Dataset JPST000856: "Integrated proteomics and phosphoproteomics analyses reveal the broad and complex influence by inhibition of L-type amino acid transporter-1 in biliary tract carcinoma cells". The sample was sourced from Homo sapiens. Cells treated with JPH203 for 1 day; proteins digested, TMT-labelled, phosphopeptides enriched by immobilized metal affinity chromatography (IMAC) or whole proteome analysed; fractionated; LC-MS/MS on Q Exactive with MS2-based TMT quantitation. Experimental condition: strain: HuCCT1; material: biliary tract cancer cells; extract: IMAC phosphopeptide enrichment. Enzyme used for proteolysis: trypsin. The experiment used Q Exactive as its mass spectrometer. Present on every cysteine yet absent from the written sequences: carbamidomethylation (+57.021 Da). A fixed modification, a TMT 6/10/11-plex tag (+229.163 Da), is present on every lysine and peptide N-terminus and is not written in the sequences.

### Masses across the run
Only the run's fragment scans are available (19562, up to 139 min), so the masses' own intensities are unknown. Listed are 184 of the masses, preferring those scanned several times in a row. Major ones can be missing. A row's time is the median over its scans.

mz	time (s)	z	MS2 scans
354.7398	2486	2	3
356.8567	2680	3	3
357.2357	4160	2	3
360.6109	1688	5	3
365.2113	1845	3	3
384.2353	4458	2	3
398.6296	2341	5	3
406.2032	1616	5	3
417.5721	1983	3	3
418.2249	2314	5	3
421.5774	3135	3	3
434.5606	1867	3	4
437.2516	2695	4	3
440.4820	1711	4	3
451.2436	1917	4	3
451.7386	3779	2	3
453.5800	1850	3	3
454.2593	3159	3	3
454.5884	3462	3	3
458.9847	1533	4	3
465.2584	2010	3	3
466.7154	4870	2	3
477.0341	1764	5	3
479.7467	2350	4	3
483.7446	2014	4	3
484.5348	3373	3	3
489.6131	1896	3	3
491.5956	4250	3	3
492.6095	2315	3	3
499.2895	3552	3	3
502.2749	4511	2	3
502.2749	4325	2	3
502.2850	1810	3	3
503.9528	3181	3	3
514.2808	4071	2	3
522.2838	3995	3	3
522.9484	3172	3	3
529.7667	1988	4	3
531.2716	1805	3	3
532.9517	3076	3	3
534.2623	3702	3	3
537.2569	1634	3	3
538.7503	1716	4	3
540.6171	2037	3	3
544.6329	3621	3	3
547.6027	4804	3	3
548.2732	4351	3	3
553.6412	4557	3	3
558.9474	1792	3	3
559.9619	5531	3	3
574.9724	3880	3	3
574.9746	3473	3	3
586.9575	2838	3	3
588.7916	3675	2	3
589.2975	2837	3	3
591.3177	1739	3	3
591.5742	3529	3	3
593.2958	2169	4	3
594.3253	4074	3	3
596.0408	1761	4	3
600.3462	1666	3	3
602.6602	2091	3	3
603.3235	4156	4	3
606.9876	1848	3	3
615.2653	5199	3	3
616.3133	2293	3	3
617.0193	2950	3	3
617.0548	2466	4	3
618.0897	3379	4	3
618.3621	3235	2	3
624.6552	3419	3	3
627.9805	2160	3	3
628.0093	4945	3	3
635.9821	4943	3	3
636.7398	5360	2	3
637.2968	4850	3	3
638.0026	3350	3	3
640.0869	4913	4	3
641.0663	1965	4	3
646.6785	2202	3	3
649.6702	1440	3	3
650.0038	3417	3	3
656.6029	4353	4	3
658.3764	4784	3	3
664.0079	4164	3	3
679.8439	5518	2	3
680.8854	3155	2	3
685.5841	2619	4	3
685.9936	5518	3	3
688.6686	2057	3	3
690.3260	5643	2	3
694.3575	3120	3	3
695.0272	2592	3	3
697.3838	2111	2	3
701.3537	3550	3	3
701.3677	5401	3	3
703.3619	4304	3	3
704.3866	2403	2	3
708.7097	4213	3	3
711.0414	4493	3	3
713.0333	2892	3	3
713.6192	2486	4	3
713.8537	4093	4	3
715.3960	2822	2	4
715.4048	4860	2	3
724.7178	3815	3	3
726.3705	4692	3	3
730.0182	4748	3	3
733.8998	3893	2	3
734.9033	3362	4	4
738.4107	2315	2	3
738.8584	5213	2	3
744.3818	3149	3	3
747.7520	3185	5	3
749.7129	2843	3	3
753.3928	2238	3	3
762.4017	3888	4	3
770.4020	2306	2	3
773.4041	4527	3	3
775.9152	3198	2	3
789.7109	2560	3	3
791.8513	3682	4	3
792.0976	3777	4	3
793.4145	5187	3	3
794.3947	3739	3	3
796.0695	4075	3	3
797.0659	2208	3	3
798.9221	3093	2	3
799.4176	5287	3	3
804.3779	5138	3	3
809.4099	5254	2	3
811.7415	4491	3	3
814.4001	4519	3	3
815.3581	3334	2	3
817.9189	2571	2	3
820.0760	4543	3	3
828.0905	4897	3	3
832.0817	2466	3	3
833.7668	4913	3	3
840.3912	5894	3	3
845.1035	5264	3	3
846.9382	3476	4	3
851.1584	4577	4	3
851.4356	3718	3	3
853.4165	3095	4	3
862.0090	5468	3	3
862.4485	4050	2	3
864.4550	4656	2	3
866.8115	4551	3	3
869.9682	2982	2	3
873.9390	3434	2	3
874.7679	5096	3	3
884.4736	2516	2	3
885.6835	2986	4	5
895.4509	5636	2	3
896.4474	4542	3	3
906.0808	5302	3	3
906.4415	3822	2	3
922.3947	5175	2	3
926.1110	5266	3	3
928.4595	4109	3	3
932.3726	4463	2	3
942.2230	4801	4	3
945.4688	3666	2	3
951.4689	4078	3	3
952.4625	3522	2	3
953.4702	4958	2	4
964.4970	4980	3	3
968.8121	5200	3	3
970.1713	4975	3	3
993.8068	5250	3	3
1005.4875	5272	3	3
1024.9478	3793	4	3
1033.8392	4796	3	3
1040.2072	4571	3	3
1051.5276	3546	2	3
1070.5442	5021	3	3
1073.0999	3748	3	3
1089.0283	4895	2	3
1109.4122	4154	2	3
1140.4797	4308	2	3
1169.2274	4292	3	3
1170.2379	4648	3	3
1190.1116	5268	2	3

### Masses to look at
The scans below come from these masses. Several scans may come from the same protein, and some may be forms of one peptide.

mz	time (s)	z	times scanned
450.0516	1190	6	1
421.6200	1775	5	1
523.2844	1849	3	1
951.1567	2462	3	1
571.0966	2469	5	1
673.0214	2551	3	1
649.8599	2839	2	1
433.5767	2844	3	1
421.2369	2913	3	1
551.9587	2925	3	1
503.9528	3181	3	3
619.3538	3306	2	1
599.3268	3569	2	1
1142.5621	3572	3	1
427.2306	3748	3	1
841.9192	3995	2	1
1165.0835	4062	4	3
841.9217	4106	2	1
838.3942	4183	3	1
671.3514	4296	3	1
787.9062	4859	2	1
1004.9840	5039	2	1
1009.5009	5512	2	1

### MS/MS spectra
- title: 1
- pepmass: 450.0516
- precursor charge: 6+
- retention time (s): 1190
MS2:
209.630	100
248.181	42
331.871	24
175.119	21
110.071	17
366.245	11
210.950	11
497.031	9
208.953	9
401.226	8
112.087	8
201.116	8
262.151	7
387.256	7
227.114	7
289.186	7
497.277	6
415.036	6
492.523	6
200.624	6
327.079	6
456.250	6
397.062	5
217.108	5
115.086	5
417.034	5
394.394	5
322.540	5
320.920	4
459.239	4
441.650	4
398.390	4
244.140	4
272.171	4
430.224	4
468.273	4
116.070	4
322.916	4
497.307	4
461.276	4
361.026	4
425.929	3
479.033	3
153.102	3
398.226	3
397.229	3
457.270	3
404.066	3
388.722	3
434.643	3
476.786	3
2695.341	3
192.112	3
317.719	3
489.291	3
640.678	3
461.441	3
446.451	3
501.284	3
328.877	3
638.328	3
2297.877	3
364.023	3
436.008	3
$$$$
Leading candidate: unidentified

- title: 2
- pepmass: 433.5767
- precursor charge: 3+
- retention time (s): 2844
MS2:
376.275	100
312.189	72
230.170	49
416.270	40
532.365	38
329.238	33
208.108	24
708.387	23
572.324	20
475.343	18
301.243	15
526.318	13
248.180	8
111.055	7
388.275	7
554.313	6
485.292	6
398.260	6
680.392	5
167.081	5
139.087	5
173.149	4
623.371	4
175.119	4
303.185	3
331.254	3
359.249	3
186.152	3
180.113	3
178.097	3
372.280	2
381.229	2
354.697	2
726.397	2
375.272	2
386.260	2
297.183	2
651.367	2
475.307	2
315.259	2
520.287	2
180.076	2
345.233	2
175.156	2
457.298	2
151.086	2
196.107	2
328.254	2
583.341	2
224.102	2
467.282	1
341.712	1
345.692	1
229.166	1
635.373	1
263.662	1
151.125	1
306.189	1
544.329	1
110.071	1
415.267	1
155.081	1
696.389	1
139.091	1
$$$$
Leading candidate: VSSS[Phospho]PGVK
Certainty: 75%
Could also be: VSS[Phospho]SPGVK (prob. 20%)
Fragment annotation under the best match: 376.275 = y1; 230.170 = whole tag; 416.270 = b2; 532.365 = y3; 329.238 = b1; 572.324 = b4-H3PO4; 475.343 = y2; 301.243 = a1; 388.275 = a2; 485.292 = b3-H2O; 398.260 = b2-H2O; 359.249 = y1-NH3; 726.397 = b6-H3PO4; 475.307 = a3; 155.081 = internal-PG

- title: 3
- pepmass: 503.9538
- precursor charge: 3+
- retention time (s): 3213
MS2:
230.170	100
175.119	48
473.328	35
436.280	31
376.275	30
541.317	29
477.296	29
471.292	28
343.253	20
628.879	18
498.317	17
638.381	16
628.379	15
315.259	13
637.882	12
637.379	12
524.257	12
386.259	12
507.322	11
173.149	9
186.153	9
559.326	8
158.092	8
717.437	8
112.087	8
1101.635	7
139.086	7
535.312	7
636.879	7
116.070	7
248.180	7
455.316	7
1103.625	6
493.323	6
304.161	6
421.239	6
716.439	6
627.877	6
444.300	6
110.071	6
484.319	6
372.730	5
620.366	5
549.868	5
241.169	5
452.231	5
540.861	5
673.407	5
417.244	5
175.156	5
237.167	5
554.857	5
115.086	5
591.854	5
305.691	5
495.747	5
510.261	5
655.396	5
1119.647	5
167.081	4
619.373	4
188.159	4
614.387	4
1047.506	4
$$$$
Leading candidate: unidentified

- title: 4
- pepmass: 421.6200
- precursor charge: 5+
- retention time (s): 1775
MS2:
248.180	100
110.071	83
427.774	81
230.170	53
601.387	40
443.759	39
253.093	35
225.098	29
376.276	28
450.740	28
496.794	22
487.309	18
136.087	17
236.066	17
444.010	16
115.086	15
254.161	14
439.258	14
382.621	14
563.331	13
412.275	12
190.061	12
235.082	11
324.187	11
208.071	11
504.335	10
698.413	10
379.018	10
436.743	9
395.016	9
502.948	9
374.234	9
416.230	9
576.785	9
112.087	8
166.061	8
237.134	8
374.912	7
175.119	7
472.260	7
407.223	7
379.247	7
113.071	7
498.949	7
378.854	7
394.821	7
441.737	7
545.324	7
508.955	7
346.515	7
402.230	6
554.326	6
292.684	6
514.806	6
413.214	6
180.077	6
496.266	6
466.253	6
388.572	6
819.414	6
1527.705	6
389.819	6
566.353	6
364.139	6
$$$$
Leading candidate: DHS[Phospho]SSRPSSPRPQK
Certainty: 40%
Could also be: DHSSSRPSS[Phospho]PRPQK (prob. 25%); DHSS[Phospho]SRPSSPRPQK (prob. 15%); DHSSS[Phospho]RPSSPRPQK (prob. 15%)
Fragment annotation under the best match: 110.071 = imm(H); 427.774 = y5^2; 230.170 = whole tag; 601.387 = y3; 376.276 = y1; 487.309 = y2-NH3; 563.331 = y8^2; 504.335 = y2; 576.785 = b9-H3PO4^2; 112.087 = imm(R-NH3); 379.247 = y4^2; 554.326 = y8-H2O^2; 292.684 = y3-NH3^2; 514.806 = y7^2

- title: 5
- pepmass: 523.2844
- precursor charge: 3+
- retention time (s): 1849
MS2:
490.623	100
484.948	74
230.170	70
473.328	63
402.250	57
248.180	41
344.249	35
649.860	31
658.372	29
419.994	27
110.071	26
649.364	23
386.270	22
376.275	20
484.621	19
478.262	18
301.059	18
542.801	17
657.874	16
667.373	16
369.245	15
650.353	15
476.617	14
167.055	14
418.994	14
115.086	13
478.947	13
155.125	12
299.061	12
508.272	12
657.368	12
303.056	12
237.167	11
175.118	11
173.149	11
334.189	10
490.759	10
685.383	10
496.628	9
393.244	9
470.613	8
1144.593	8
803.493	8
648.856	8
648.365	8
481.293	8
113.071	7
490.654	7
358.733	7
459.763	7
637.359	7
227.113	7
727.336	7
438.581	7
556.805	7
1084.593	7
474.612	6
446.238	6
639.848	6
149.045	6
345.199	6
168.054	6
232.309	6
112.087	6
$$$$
Leading candidate: RPS[Phospho]DSSRPK
Certainty: 98%
Fragment annotation: 490.623 = precursor-H3PO4^3; 230.170 = whole tag; 473.328 = y2; 402.250 = y5^2; 386.270 = b1; 376.275 = y1; 542.801 = y8-H3PO4^2; 667.373 = b4-H3PO4; 237.167 = y2^2; 334.189 = b4-H3PO4^2; 393.244 = y5-H2O^2; 803.493 = y5; 358.733 = y4^2; 459.763 = y6^2; 1084.593 = y8-H3PO4; 112.087 = imm(R-NH3)

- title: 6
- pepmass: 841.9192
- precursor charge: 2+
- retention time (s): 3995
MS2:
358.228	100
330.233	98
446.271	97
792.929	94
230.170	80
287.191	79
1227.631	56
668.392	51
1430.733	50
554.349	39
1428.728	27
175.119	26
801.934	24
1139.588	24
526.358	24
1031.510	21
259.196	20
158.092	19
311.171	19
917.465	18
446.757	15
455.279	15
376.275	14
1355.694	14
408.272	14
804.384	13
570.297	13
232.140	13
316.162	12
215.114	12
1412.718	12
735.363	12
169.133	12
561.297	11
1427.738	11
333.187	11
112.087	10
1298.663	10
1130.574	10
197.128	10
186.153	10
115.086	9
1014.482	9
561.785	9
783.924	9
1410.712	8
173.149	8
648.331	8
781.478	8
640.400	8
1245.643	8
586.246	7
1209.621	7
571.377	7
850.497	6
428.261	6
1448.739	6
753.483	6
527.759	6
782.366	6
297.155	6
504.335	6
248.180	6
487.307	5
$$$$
Leading candidate: GAPVNIS[Phospho]SSDLTGR
Certainty: 95%
Fragment annotation: 358.228 = b2; 330.233 = a2; 446.271 = y4; 792.929 = precursor-H3PO4^2; 230.170 = whole tag; 287.191 = b1; 1227.631 = y12-H3PO4; 668.392 = b5; 554.349 = b4; 175.119 = y1; 1139.588 = b10-H3PO4; 526.358 = a4; 1031.510 = y10-H3PO4; 259.196 = a1; 158.092 = y1-NH3; 311.171 = internal-PVN; 917.465 = y9-H3PO4; 455.279 = b3; 804.384 = y8-H3PO4; 232.140 = y2; 316.162 = y3-NH3; 215.114 = y2-NH3; 735.363 = y7; 169.133 = internal-PV-CO; 561.297 = y5; 333.187 = y3; 112.087 = imm(R-NH3); 1298.663 = y13-H3PO4; 1130.574 = y11-H3PO4; 197.128 = internal-PV; 648.331 = y6; 781.478 = b6; 640.400 = a5; 850.497 = b7-H3PO4; 428.261 = y4-H2O; 753.483 = a6

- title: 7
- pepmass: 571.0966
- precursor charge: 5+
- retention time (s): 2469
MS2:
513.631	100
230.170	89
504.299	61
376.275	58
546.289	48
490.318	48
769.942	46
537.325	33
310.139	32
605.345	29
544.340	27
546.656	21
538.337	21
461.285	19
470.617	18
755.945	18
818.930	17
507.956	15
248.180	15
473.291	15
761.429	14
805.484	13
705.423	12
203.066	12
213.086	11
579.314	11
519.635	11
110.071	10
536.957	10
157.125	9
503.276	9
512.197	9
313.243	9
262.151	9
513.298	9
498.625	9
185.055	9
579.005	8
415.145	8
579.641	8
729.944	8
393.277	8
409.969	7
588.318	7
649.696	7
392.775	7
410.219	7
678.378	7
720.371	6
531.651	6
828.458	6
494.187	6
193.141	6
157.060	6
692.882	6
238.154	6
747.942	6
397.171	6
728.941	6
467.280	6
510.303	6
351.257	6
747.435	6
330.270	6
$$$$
Leading candidate: KRPS[Phospho]RSQEEVPPDSDDNK
Certainty: 45%
Could also be: KRPSRS[Phospho]QEEVPPDSDDNK (prob. 45%)
Fragment annotation under the best match: 230.170 = whole tag; 376.275 = y1; 546.289 = b9^3; 490.318 = y2; 769.942 = b9-H3PO4^2; 310.139 = internal-PPD; 605.345 = y3; 818.930 = b9^2; 473.291 = y2-NH3; 705.423 = b8-H3PO4^2; 579.314 = b10^3; 503.276 = b8^3; 512.197 = internal-PPDSD; 415.145 = internal-PDSD; 588.318 = y3-NH3; 720.371 = y4; 397.171 = internal-PPDS

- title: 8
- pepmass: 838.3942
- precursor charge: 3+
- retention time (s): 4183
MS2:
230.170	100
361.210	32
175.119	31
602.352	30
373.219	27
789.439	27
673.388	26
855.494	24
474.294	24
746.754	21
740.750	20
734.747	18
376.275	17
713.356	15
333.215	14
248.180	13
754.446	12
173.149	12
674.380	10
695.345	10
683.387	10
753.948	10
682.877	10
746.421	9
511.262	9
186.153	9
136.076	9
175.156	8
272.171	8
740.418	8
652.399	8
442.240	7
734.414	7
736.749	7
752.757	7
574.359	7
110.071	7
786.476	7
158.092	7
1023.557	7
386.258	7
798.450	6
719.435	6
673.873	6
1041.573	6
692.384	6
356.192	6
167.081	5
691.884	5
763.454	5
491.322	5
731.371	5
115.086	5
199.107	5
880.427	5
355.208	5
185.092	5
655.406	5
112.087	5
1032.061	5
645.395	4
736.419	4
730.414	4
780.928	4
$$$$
Leading candidate: MLQAIS[Phospho]PKQS[Phospho]PSSS[Phospho]PTR
Certainty: 80%
Fragment annotation: 230.170 = whole tag; 361.210 = b1; 175.119 = y1; 602.352 = b3; 373.219 = y3; 673.388 = b4; 855.494 = b6-H3PO4; 474.294 = b2; 713.356 = y7-H3PO4; 333.215 = a1; 442.240 = y4-H3PO4; 574.359 = a3; 786.476 = b5; 158.092 = y1-NH3; 719.435 = b9-H3PO4^2; 356.192 = y3-NH3; 355.208 = y3-H2O; 655.406 = b8-H3PO4^2; 112.087 = imm(R-NH3); 645.395 = a4

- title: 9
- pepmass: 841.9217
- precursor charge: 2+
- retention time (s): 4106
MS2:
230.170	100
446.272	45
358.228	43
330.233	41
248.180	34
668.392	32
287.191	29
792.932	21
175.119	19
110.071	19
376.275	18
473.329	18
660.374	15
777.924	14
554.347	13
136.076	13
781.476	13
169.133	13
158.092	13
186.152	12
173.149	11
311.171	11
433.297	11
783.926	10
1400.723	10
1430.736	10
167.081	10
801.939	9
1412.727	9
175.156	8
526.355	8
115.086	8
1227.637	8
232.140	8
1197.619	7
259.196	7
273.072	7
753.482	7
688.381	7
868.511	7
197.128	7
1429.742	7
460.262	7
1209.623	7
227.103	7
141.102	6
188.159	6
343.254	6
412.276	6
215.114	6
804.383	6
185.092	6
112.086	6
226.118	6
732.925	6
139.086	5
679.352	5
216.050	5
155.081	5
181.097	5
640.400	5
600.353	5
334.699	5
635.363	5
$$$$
The same precursor as scan 6, but 2 min later. A modification may sit on another residue here, which would move the fragments between the two sites. Recurring here: scan 6's b1, b2, b4, b5, b6, y1, y2 and y4.
Leading candidate: GAPVNISS[Phospho]SDLTGR
Certainty: 50%
Could also be: GAPVNISSS[Phospho]DLTGR (prob. 40%); GAPVNIS[Phospho]SSDLTGR (prob. 5%)
Fragment annotation under the best match: 230.170 = whole tag; 446.272 = y4; 358.228 = b2; 330.233 = a2; 668.392 = b5; 287.191 = b1; 792.932 = precursor-H3PO4^2; 175.119 = y1; 554.347 = b4; 781.476 = b6; 158.092 = y1-NH3; 311.171 = internal-PVN; 526.355 = a4; 1227.637 = y12-H3PO4; 232.140 = y2; 259.196 = a1; 753.482 = a6; 868.511 = b7; 215.114 = y2-NH3; 804.383 = y8-H3PO4; 112.086 = imm(R-NH3); 640.400 = a5

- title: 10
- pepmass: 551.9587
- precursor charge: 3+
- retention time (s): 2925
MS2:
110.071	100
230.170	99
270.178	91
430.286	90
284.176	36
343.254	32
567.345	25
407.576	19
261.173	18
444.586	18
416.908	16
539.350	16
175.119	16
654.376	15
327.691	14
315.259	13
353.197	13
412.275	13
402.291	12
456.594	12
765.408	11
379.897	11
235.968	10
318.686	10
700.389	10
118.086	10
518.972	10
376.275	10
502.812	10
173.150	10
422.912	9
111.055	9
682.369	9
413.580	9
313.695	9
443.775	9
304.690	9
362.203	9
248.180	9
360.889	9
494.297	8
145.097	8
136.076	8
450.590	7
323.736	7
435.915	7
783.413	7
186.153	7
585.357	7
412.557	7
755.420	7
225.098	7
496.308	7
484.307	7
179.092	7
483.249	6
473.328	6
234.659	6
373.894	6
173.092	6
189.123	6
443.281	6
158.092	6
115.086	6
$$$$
Leading candidate: LSHSS[Phospho]KGETAV
Certainty: 55%
Could also be: LSHSSKGET[Phospho]AV (prob. 45%)
Fragment annotation under the best match: 110.071 = imm(H); 230.170 = whole tag; 430.286 = b2; 284.176 = b3^2; 343.254 = b1; 567.345 = b3; 539.350 = a3; 654.376 = b4; 327.691 = b4^2; 315.259 = a1; 412.275 = b2-H2O; 402.291 = a2; 318.686 = b4-H2O^2; 118.086 = y1; 362.203 = b5-H3PO4^2; 189.123 = y2

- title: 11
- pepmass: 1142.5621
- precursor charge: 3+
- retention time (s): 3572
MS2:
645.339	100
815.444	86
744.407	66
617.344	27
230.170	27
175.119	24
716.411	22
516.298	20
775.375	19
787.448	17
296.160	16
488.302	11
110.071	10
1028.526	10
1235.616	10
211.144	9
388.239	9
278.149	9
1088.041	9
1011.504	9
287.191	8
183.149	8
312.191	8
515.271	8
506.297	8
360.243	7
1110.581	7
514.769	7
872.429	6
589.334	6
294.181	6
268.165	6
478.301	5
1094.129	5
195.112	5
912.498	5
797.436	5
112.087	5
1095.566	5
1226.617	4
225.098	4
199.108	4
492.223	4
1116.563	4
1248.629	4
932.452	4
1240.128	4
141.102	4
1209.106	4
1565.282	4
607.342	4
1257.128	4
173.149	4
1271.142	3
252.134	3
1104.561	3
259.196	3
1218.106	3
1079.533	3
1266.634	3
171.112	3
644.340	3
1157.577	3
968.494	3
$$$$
Leading candidate: GTQEVAPPTPLTPTSHTANTS[Phospho]PRPVSGMER
Certainty: 60%
Could also be: GTQEVAPPTPLT[Phospho]PTSHTANTSPRPVSGMER (prob. 10%); GTQEVAPPTPLTPTS[Phospho]HTANTSPRPVSGMER (prob. 5%)
Fragment annotation under the best match: 645.339 = b4; 815.444 = b6; 744.407 = b5; 617.344 = a4; 230.170 = whole tag; 175.119 = y1; 716.411 = a5; 516.298 = b3; 775.375 = y7; 787.448 = a6; 296.160 = internal-PPT; 488.302 = a3; 110.071 = imm(H); 1028.526 = y9; 211.144 = internal-PL; 388.239 = b2; 278.149 = internal-PPT-H2O; 1011.504 = y9-NH3; 287.191 = b1; 183.149 = internal-PL-CO; 312.191 = internal-TPL; 515.271 = y9^2 13C; 506.297 = internal-PPTPL; 360.243 = a2; 514.769 = y9^2; 294.181 = internal-TPL-H2O; 268.165 = internal-VAP; 195.112 = internal-PP; 912.498 = b7; 797.436 = b6-H2O; 112.087 = imm(R-NH3); 225.098 = internal-SH; 199.108 = internal-PT; 492.223 = y4; 607.342 = internal-PPTPLT; 1257.128 = y24-H3PO4^2; 259.196 = a1; 171.112 = internal-VA

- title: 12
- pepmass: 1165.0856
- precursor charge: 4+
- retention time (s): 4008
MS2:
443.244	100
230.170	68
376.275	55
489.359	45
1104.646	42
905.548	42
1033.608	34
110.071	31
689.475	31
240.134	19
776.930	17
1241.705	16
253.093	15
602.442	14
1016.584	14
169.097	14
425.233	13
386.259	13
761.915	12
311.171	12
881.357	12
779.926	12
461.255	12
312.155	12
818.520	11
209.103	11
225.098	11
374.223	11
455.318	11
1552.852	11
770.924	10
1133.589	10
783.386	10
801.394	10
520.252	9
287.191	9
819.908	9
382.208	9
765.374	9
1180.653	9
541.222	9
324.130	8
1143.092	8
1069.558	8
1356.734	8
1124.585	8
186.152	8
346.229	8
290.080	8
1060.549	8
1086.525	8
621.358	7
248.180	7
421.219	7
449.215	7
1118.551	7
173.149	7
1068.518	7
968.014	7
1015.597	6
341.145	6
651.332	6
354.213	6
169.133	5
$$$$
Leading candidate: GSS[Phospho]PQN[Deamidated]TTTPKPSVEGQQPAAAAACEPVDHAQSESILK
Certainty: 80%
Could also be: GSS[Phospho]PQ[Deamidated]NTTTPKPSVEGQQPAAAAACEPVDHAQSESILK (prob. 10%)
Fragment annotation under the best match: 443.244 = b3-H3PO4; 230.170 = whole tag; 376.275 = y1; 489.359 = y2; 1104.646 = y8; 905.548 = y6; 1033.608 = y7; 110.071 = imm(H); 689.475 = y4; 240.134 = internal-PAA; 776.930 = y12^2; 1241.705 = y9; 253.093 = internal-DH; 602.442 = y3; 1016.584 = y7-NH3; 169.097 = internal-PA; 311.171 = internal-PAAA; 881.357 = b6; 312.155 = internal-PVD; 818.520 = y5; 209.103 = internal-HA; 225.098 = internal-DH-CO; 374.223 = b2; 455.318 = internal-PK; 1552.852 = y12; 770.924 = b11-H3PO4^2; 1133.589 = b18-H3PO4^2; 783.386 = b6-H3PO4; 520.252 = internal-PVDHA; 287.191 = b1; 819.908 = b11^2; 382.208 = internal-PAAAA; 541.222 = b3; 324.130 = internal-DHA; 1069.558 = b17-H3PO4^2; 1356.734 = y10; 346.229 = a2; 290.080 = internal-CE; 1086.525 = b9-H3PO4; 621.358 = y9^2; 449.215 = internal-PVDH; 1118.551 = b17^2; 1015.597 = y7-H2O; 341.145 = internal-PQN[Deamidated]

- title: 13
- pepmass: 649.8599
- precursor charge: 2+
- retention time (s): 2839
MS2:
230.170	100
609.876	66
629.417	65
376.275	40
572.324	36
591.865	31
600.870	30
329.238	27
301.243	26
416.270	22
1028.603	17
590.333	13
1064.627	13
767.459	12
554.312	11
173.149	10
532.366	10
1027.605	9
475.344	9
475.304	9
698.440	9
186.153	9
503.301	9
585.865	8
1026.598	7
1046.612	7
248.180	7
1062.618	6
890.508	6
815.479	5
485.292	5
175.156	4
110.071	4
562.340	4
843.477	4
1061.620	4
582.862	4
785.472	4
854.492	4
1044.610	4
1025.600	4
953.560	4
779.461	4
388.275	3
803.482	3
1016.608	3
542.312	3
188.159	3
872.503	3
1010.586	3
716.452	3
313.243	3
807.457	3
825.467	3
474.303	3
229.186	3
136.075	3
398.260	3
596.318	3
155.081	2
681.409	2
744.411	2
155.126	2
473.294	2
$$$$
Leading candidate: VSSS[Phospho]PGVK
Certainty: 90%
Could also be: VSS[Phospho]SPGVK (prob. 5%)
Fragment annotation under the best match: 230.170 = whole tag; 629.417 = y4; 376.275 = y1; 572.324 = b4-H3PO4; 600.870 = precursor-H3PO4^2; 329.238 = b1; 301.243 = a1; 416.270 = b2; 532.366 = y3; 475.344 = y2; 475.304 = a3; 698.440 = y5-H3PO4; 503.301 = b3; 485.292 = b3-H2O; 785.472 = y6-H3PO4; 388.275 = a2; 872.503 = y7-H3PO4; 825.467 = b7-H3PO4; 398.260 = b2-H2O; 155.081 = internal-PG

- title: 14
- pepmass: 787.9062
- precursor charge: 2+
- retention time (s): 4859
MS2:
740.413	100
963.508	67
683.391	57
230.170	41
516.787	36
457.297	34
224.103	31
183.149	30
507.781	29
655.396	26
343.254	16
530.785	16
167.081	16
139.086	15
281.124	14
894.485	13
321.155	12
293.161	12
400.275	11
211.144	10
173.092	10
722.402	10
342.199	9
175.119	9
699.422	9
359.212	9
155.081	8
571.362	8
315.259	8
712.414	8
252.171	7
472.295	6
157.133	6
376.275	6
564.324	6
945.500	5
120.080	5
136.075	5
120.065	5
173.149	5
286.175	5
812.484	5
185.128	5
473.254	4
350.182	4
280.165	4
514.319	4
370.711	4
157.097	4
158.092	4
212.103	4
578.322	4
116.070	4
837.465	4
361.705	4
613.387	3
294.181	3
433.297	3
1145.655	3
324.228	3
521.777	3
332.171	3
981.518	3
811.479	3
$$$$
Leading candidate: LGGPEGPGS[Phospho]PLLAT
Certainty: 99%
Fragment annotation: 740.413 = b6; 963.508 = b9-H3PO4; 683.391 = b5; 230.170 = whole tag; 457.297 = b3; 183.149 = internal-PL-CO; 655.396 = a5; 343.254 = b1; 894.485 = b8; 400.275 = b2; 211.144 = internal-PL; 173.092 = y2-H2O; 722.402 = b6-H2O; 155.081 = internal-GP; 315.259 = a1; 712.414 = a6; 157.133 = internal-LA-CO; 120.065 = y1; 286.175 = y3-H2O; 185.128 = internal-LA; 514.319 = y5; 212.103 = internal-GGP; 837.465 = b7; 324.228 = internal-PLL

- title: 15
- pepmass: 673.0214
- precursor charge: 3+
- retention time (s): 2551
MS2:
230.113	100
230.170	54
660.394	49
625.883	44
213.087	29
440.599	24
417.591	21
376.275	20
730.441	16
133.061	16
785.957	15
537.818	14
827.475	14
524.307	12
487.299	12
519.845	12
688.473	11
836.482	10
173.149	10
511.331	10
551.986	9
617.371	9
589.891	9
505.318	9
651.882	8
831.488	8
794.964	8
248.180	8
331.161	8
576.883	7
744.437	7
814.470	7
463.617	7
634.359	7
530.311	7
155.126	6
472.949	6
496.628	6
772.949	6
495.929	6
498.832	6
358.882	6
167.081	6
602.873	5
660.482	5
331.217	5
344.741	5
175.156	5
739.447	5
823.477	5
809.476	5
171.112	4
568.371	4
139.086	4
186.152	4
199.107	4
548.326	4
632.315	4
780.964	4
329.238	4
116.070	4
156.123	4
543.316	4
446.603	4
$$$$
Leading candidate: TKPPRPDS[Phospho]PATTPN
Certainty: 99%
Fragment annotation: 230.113 = y2; 230.170 = whole tag; 660.394 = b8-H3PO4^2; 625.883 = b7^2; 213.087 = y2-NH3; 133.061 = y1; 519.845 = b5^2; 688.473 = b2; 511.331 = b5-NH3^2; 617.371 = b7-NH3^2; 794.964 = b11-H3PO4^2; 331.161 = y3; 744.437 = b10-H3PO4^2; 660.482 = a2; 331.217 = b1; 344.741 = b2^2; 171.112 = internal-TP-CO; 568.371 = b6^2; 199.107 = internal-TP

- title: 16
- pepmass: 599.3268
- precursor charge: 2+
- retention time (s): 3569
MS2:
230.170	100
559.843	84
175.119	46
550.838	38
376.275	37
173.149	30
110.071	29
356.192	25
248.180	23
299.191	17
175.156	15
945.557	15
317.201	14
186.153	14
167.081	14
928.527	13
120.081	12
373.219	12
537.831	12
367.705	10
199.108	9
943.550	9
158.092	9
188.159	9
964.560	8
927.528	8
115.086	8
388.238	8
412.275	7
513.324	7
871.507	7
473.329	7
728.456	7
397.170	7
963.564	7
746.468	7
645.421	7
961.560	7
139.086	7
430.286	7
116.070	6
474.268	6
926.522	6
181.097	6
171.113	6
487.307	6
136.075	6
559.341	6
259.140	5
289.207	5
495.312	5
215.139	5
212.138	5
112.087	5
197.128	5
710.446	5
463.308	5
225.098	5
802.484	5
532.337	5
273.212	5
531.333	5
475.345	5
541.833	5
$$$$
Leading candidate: SLT[Phospho]LTPTR
Certainty: 45%
Could also be: SLTLT[Phospho]PTR (prob. 35%); S[Phospho]LTLTPTR (prob. 15%)
Fragment annotation under the best match: 230.170 = whole tag; 175.119 = y1; 356.192 = y3-NH3; 317.201 = b1; 373.219 = y3; 158.092 = y1-NH3; 412.275 = b2-H2O; 513.324 = b3-H3PO4; 430.286 = b2; 474.268 = y4; 259.140 = y2-NH3; 289.207 = a1; 112.087 = imm(R-NH3)

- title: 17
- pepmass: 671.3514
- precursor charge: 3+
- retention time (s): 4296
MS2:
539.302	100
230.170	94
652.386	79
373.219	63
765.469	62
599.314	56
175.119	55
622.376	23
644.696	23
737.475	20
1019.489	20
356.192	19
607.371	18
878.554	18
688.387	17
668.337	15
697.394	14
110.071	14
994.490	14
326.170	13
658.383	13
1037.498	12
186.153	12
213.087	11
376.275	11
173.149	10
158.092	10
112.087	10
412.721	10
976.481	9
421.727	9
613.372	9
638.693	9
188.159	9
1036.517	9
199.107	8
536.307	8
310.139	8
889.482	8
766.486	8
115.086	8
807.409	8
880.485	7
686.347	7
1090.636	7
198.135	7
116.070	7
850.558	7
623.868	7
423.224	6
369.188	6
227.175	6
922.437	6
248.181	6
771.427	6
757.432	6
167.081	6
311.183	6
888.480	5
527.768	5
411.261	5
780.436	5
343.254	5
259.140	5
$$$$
Leading candidate: PPDLLIPDRS[Phospho]PEPTR
Certainty: 99%
Fragment annotation: 539.302 = b3; 230.170 = whole tag; 652.386 = b4; 373.219 = y3; 765.469 = b5; 599.314 = y5; 175.119 = y1; 737.475 = a5; 356.192 = y3-NH3; 878.554 = b6; 688.387 = y12-H3PO4^2; 668.337 = y6-H3PO4; 326.170 = internal-PDL; 658.383 = b10-H3PO4^2; 213.087 = internal-PD; 158.092 = y1-NH3; 112.087 = imm(R-NH3); 412.721 = y7-H3PO4^2; 638.693 = precursor-H3PO4^3; 1036.517 = y9-H3PO4; 199.107 = internal-PT; 1090.636 = b8; 850.558 = a6; 623.868 = b9^2; 369.188 = internal-PDR; 227.175 = internal-LL; 771.427 = b12-H3PO4^2; 259.140 = y2-NH3

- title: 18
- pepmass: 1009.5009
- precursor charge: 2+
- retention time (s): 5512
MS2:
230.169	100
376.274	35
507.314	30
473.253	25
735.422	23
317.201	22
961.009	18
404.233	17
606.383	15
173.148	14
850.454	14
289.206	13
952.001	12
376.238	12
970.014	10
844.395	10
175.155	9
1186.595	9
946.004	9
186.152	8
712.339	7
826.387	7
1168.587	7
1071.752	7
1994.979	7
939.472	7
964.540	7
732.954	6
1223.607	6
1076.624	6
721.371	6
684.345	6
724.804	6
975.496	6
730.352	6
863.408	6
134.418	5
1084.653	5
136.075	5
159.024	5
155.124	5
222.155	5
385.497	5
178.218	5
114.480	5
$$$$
Leading candidate: SSS[Phospho]QENLLDEVMK
Certainty: 98%
Fragment annotation: 230.169 = whole tag; 376.274 = y1; 507.314 = y2; 473.253 = b3-H3PO4; 735.422 = y4; 317.201 = b1; 404.233 = b2; 606.383 = y3; 850.454 = y5; 289.206 = a1; 376.238 = a2; 844.395 = b6-H3PO4; 1076.624 = y7; 730.352 = b5-H3PO4

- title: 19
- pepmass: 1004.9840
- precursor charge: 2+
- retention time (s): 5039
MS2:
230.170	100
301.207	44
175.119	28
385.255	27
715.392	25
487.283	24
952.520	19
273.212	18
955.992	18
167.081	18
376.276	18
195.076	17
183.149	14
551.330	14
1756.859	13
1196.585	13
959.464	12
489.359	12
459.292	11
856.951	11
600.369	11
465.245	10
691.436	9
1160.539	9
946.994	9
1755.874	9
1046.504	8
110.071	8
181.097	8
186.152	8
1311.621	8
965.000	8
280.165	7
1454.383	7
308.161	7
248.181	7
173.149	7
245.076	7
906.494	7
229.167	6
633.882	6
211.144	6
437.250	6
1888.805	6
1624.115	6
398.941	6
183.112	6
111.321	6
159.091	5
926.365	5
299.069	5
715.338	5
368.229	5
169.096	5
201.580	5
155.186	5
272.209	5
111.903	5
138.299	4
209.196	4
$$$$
Leading candidate: AWLDEDSNLSPS[Phospho]PLR
Certainty: 85%
Could also be: AWLDEDSNLS[Phospho]PSPLR (prob. 10%)
Fragment annotation under the best match: 230.170 = whole tag; 301.207 = b1; 175.119 = y1; 385.255 = y3; 715.392 = b4; 487.283 = b2; 952.520 = y9-H3PO4; 273.212 = a1; 955.992 = precursor-H3PO4^2; 183.149 = internal-PL-CO; 551.330 = y5-H3PO4; 1196.585 = y11-H3PO4; 959.464 = b6; 459.292 = a2; 600.369 = b3; 1160.539 = b8; 1046.504 = b7; 1311.621 = y12-H3PO4; 245.076 = internal-DE; 211.144 = internal-PL; 159.091 = imm(W); 368.229 = y3-NH3

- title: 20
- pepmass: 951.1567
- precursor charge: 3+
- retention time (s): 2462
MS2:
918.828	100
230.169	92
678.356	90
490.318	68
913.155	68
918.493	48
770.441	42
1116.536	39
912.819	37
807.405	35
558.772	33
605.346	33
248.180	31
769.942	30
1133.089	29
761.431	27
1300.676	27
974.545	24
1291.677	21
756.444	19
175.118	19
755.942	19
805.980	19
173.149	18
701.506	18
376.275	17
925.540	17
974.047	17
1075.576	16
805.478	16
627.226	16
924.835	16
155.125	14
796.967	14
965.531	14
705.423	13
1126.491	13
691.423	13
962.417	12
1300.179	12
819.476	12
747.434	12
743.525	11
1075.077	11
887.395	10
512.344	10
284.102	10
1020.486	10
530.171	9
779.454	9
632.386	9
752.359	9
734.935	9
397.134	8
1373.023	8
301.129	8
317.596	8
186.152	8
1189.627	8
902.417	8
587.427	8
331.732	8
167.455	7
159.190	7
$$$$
Leading candidate: KRPSRS[Phospho]QEEVPPDSDDNK
Certainty: 60%
Could also be: KRPS[Phospho]RSQEEVPPDSDDNK (prob. 40%)
Fragment annotation under the best match: 918.828 = precursor-H3PO4^3 13C; 230.169 = whole tag; 490.318 = y2; 918.493 = precursor-H3PO4^3; 770.441 = b9-H3PO4^2 13C; 1116.536 = y8; 807.405 = y5; 558.772 = y8^2; 605.346 = y3; 769.942 = b9-H3PO4^2; 974.545 = b13-H3PO4^2 13C; 376.275 = y1; 974.047 = b13-H3PO4^2; 1075.576 = b15-H3PO4^2 13C; 627.226 = internal-PPDSDD; 705.423 = b8-H3PO4^2; 819.476 = b10-H3PO4^2; 743.525 = b2; 1075.077 = b15-H3PO4^2; 530.171 = internal-PDSDD; 587.427 = b1

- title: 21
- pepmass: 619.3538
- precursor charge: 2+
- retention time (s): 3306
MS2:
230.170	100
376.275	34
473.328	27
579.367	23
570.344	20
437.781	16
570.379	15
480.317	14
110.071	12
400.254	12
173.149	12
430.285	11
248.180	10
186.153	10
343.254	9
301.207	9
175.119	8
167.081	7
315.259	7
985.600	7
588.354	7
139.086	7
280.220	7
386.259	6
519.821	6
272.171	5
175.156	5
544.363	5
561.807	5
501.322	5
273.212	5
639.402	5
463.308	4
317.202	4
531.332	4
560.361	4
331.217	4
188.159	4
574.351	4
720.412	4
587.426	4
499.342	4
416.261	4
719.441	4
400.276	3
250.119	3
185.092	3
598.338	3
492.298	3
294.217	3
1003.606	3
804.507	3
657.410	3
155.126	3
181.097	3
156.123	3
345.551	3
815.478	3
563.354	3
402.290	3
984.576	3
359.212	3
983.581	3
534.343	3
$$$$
Leading candidate: LSAS[Phospho]PPK
Certainty: 99%
Fragment annotation: 230.170 = whole tag; 376.275 = y1; 473.328 = y2; 570.344 = b4-H3PO4; 570.379 = y3; 430.285 = b2; 343.254 = b1; 315.259 = a1; 501.322 = b3; 639.402 = y4-H3PO4; 402.290 = a2

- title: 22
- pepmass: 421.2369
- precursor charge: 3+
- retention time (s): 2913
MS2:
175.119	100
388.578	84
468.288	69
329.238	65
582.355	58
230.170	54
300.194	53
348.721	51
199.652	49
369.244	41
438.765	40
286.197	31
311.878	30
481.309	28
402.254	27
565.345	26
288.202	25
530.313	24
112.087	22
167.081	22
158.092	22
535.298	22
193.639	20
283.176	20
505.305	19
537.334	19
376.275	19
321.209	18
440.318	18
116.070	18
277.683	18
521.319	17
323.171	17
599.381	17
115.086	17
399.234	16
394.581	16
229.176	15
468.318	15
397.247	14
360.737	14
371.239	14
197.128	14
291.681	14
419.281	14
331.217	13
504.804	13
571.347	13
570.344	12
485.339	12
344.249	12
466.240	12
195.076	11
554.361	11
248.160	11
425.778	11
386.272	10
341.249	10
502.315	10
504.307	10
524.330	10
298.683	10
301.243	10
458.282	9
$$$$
Leading candidate: RVNPPT[Phospho]LR
Certainty: 99%
Fragment annotation: 175.119 = y1; 388.578 = precursor-H3PO4^3; 468.288 = y4-H3PO4; 582.355 = b3-NH3; 230.170 = whole tag; 300.194 = b3^2; 348.721 = b4^2; 438.765 = b6-H3PO4^2; 565.345 = y5-H3PO4; 288.202 = y2; 112.087 = imm(R-NH3); 158.092 = y1-NH3; 193.639 = b1^2; 283.176 = y5-H3PO4^2; 599.381 = b3; 397.247 = b5^2; 371.239 = y3-H3PO4; 291.681 = b3-NH3^2; 485.339 = b2; 386.272 = b1

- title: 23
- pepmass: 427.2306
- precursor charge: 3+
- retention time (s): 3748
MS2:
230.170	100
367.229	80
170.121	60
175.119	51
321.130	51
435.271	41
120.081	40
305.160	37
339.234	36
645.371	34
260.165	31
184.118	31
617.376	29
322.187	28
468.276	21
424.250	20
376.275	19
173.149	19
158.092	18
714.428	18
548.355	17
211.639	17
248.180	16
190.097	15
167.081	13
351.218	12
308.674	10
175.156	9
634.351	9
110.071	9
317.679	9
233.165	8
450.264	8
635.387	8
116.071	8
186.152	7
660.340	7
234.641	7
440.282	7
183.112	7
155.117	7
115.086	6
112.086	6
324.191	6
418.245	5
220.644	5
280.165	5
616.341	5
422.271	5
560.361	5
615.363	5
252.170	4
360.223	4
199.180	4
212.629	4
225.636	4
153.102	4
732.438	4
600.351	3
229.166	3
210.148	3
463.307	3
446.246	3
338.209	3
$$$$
Leading candidate: HTPS[Phospho]IIFR
Certainty: 90%
Could also be: HT[Phospho]PSIIFR (prob. 10%)
Fragment annotation under the best match: 230.170 = whole tag; 367.229 = b1; 175.119 = y1; 435.271 = y3; 120.081 = imm(F); 305.160 = y2-NH3; 339.234 = a1; 184.118 = b1^2; 617.376 = y5-H3PO4; 322.187 = y2; 468.276 = b2; 158.092 = y1-NH3; 714.428 = y6-H3PO4; 548.355 = y4; 634.351 = b4-H3PO4; 110.071 = imm(H); 317.679 = b4-H3PO4^2; 450.264 = b2-H2O; 234.641 = b2^2; 440.282 = a2; 112.086 = imm(R-NH3); 418.245 = y3-NH3; 225.636 = b2-H2O^2

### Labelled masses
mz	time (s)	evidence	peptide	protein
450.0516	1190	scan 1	unlabelled	-
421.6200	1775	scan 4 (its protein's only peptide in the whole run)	DHS[Phospho]SSRPSSPRPQK (site uncertain)	BTBD10 (rests on one peptide)
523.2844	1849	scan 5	RPS[Phospho]DSSRPK	SNW1
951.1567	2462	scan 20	KRPSRS[Phospho]QEEVPPDSDDNK (site uncertain)	INF2
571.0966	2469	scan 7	KRPS[Phospho]RSQEEVPPDSDDNK (site uncertain)	INF2
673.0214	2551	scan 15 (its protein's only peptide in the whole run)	TKPPRPDS[Phospho]PATTPN	ELF1 (rests on one peptide)
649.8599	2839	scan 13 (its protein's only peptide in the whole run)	VSSS[Phospho]PGVK (site uncertain)	ELF1 (rests on one peptide)
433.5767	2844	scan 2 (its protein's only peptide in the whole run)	VSSS[Phospho]PGVK (site uncertain)	ELF1 (rests on one peptide)
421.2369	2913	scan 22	RVNPPT[Phospho]LR	INF2
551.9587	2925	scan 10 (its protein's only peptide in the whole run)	LSHSS[Phospho]KGETAV (site uncertain)	FZD7 (rests on one peptide)
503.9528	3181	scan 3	unlabelled	-
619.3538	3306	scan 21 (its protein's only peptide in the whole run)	LSAS[Phospho]PPK	USP33 (rests on one peptide)
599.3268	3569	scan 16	SLT[Phospho]LTPTR (site uncertain)	CCDC88A
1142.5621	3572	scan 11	GTQEVAPPTPLTPTSHTANTS[Phospho]PRPVSGMER (uncertain)	CSNK1D (or a close relative), if the peptide is right
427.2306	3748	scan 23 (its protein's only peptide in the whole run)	HTPS[Phospho]IIFR (site uncertain)	PRRG4 (rests on one peptide)
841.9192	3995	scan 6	GAPVNIS[Phospho]SSDLTGR	CSNK1D (or a close relative)
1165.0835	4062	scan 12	GSS[Phospho]PQN[Deamidated]TTTPKPSVEGQQPAAAAACEPVDHAQSESILK (uncertain)	INF2
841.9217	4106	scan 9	GAPVNISS[Phospho]SDLTGR (site uncertain)	CSNK1D (or a close relative)
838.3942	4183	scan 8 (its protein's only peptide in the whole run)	MLQAIS[Phospho]PKQS[Phospho]PSSS[Phospho]PTR (uncertain)	PCYT1A, if the peptide is right (rests on one peptide)
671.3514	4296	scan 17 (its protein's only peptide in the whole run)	PPDLLIPDRS[Phospho]PEPTR	PPIL4 (rests on one peptide)
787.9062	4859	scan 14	LGGPEGPGS[Phospho]PLLAT	INO80B
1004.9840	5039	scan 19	AWLDEDSNLSPS[Phospho]PLR (site uncertain)	INO80B
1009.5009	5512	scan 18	SSS[Phospho]QENLLDEVMK	CCDC88A

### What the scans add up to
- Scans 2, 13 and 15: 2 peptides of ETS-related transcription factor Elf-1 (ELF1, P32519). These scans cover residues 180-193 and 331-338 of its 619 residues.
- Scans 7, 12, 20 and 22: 3 peptides of Inverted formin-2 (INF2, Q27J81). These scans cover residues 370-407, 556-563 and 1224-1241 of its 1249 residues.
- Scans 14 and 19: 2 peptides of INO80 complex subunit B (INO80B, Q9C086). These scans cover residues 121-135 and 343-356 of its 356 residues.
- Scans 16 and 18: 2 peptides of Girdin (CCDC88A, Q3V6T2). These scans cover residues 1417-1424 and 1700-1712 of its 1871 residues.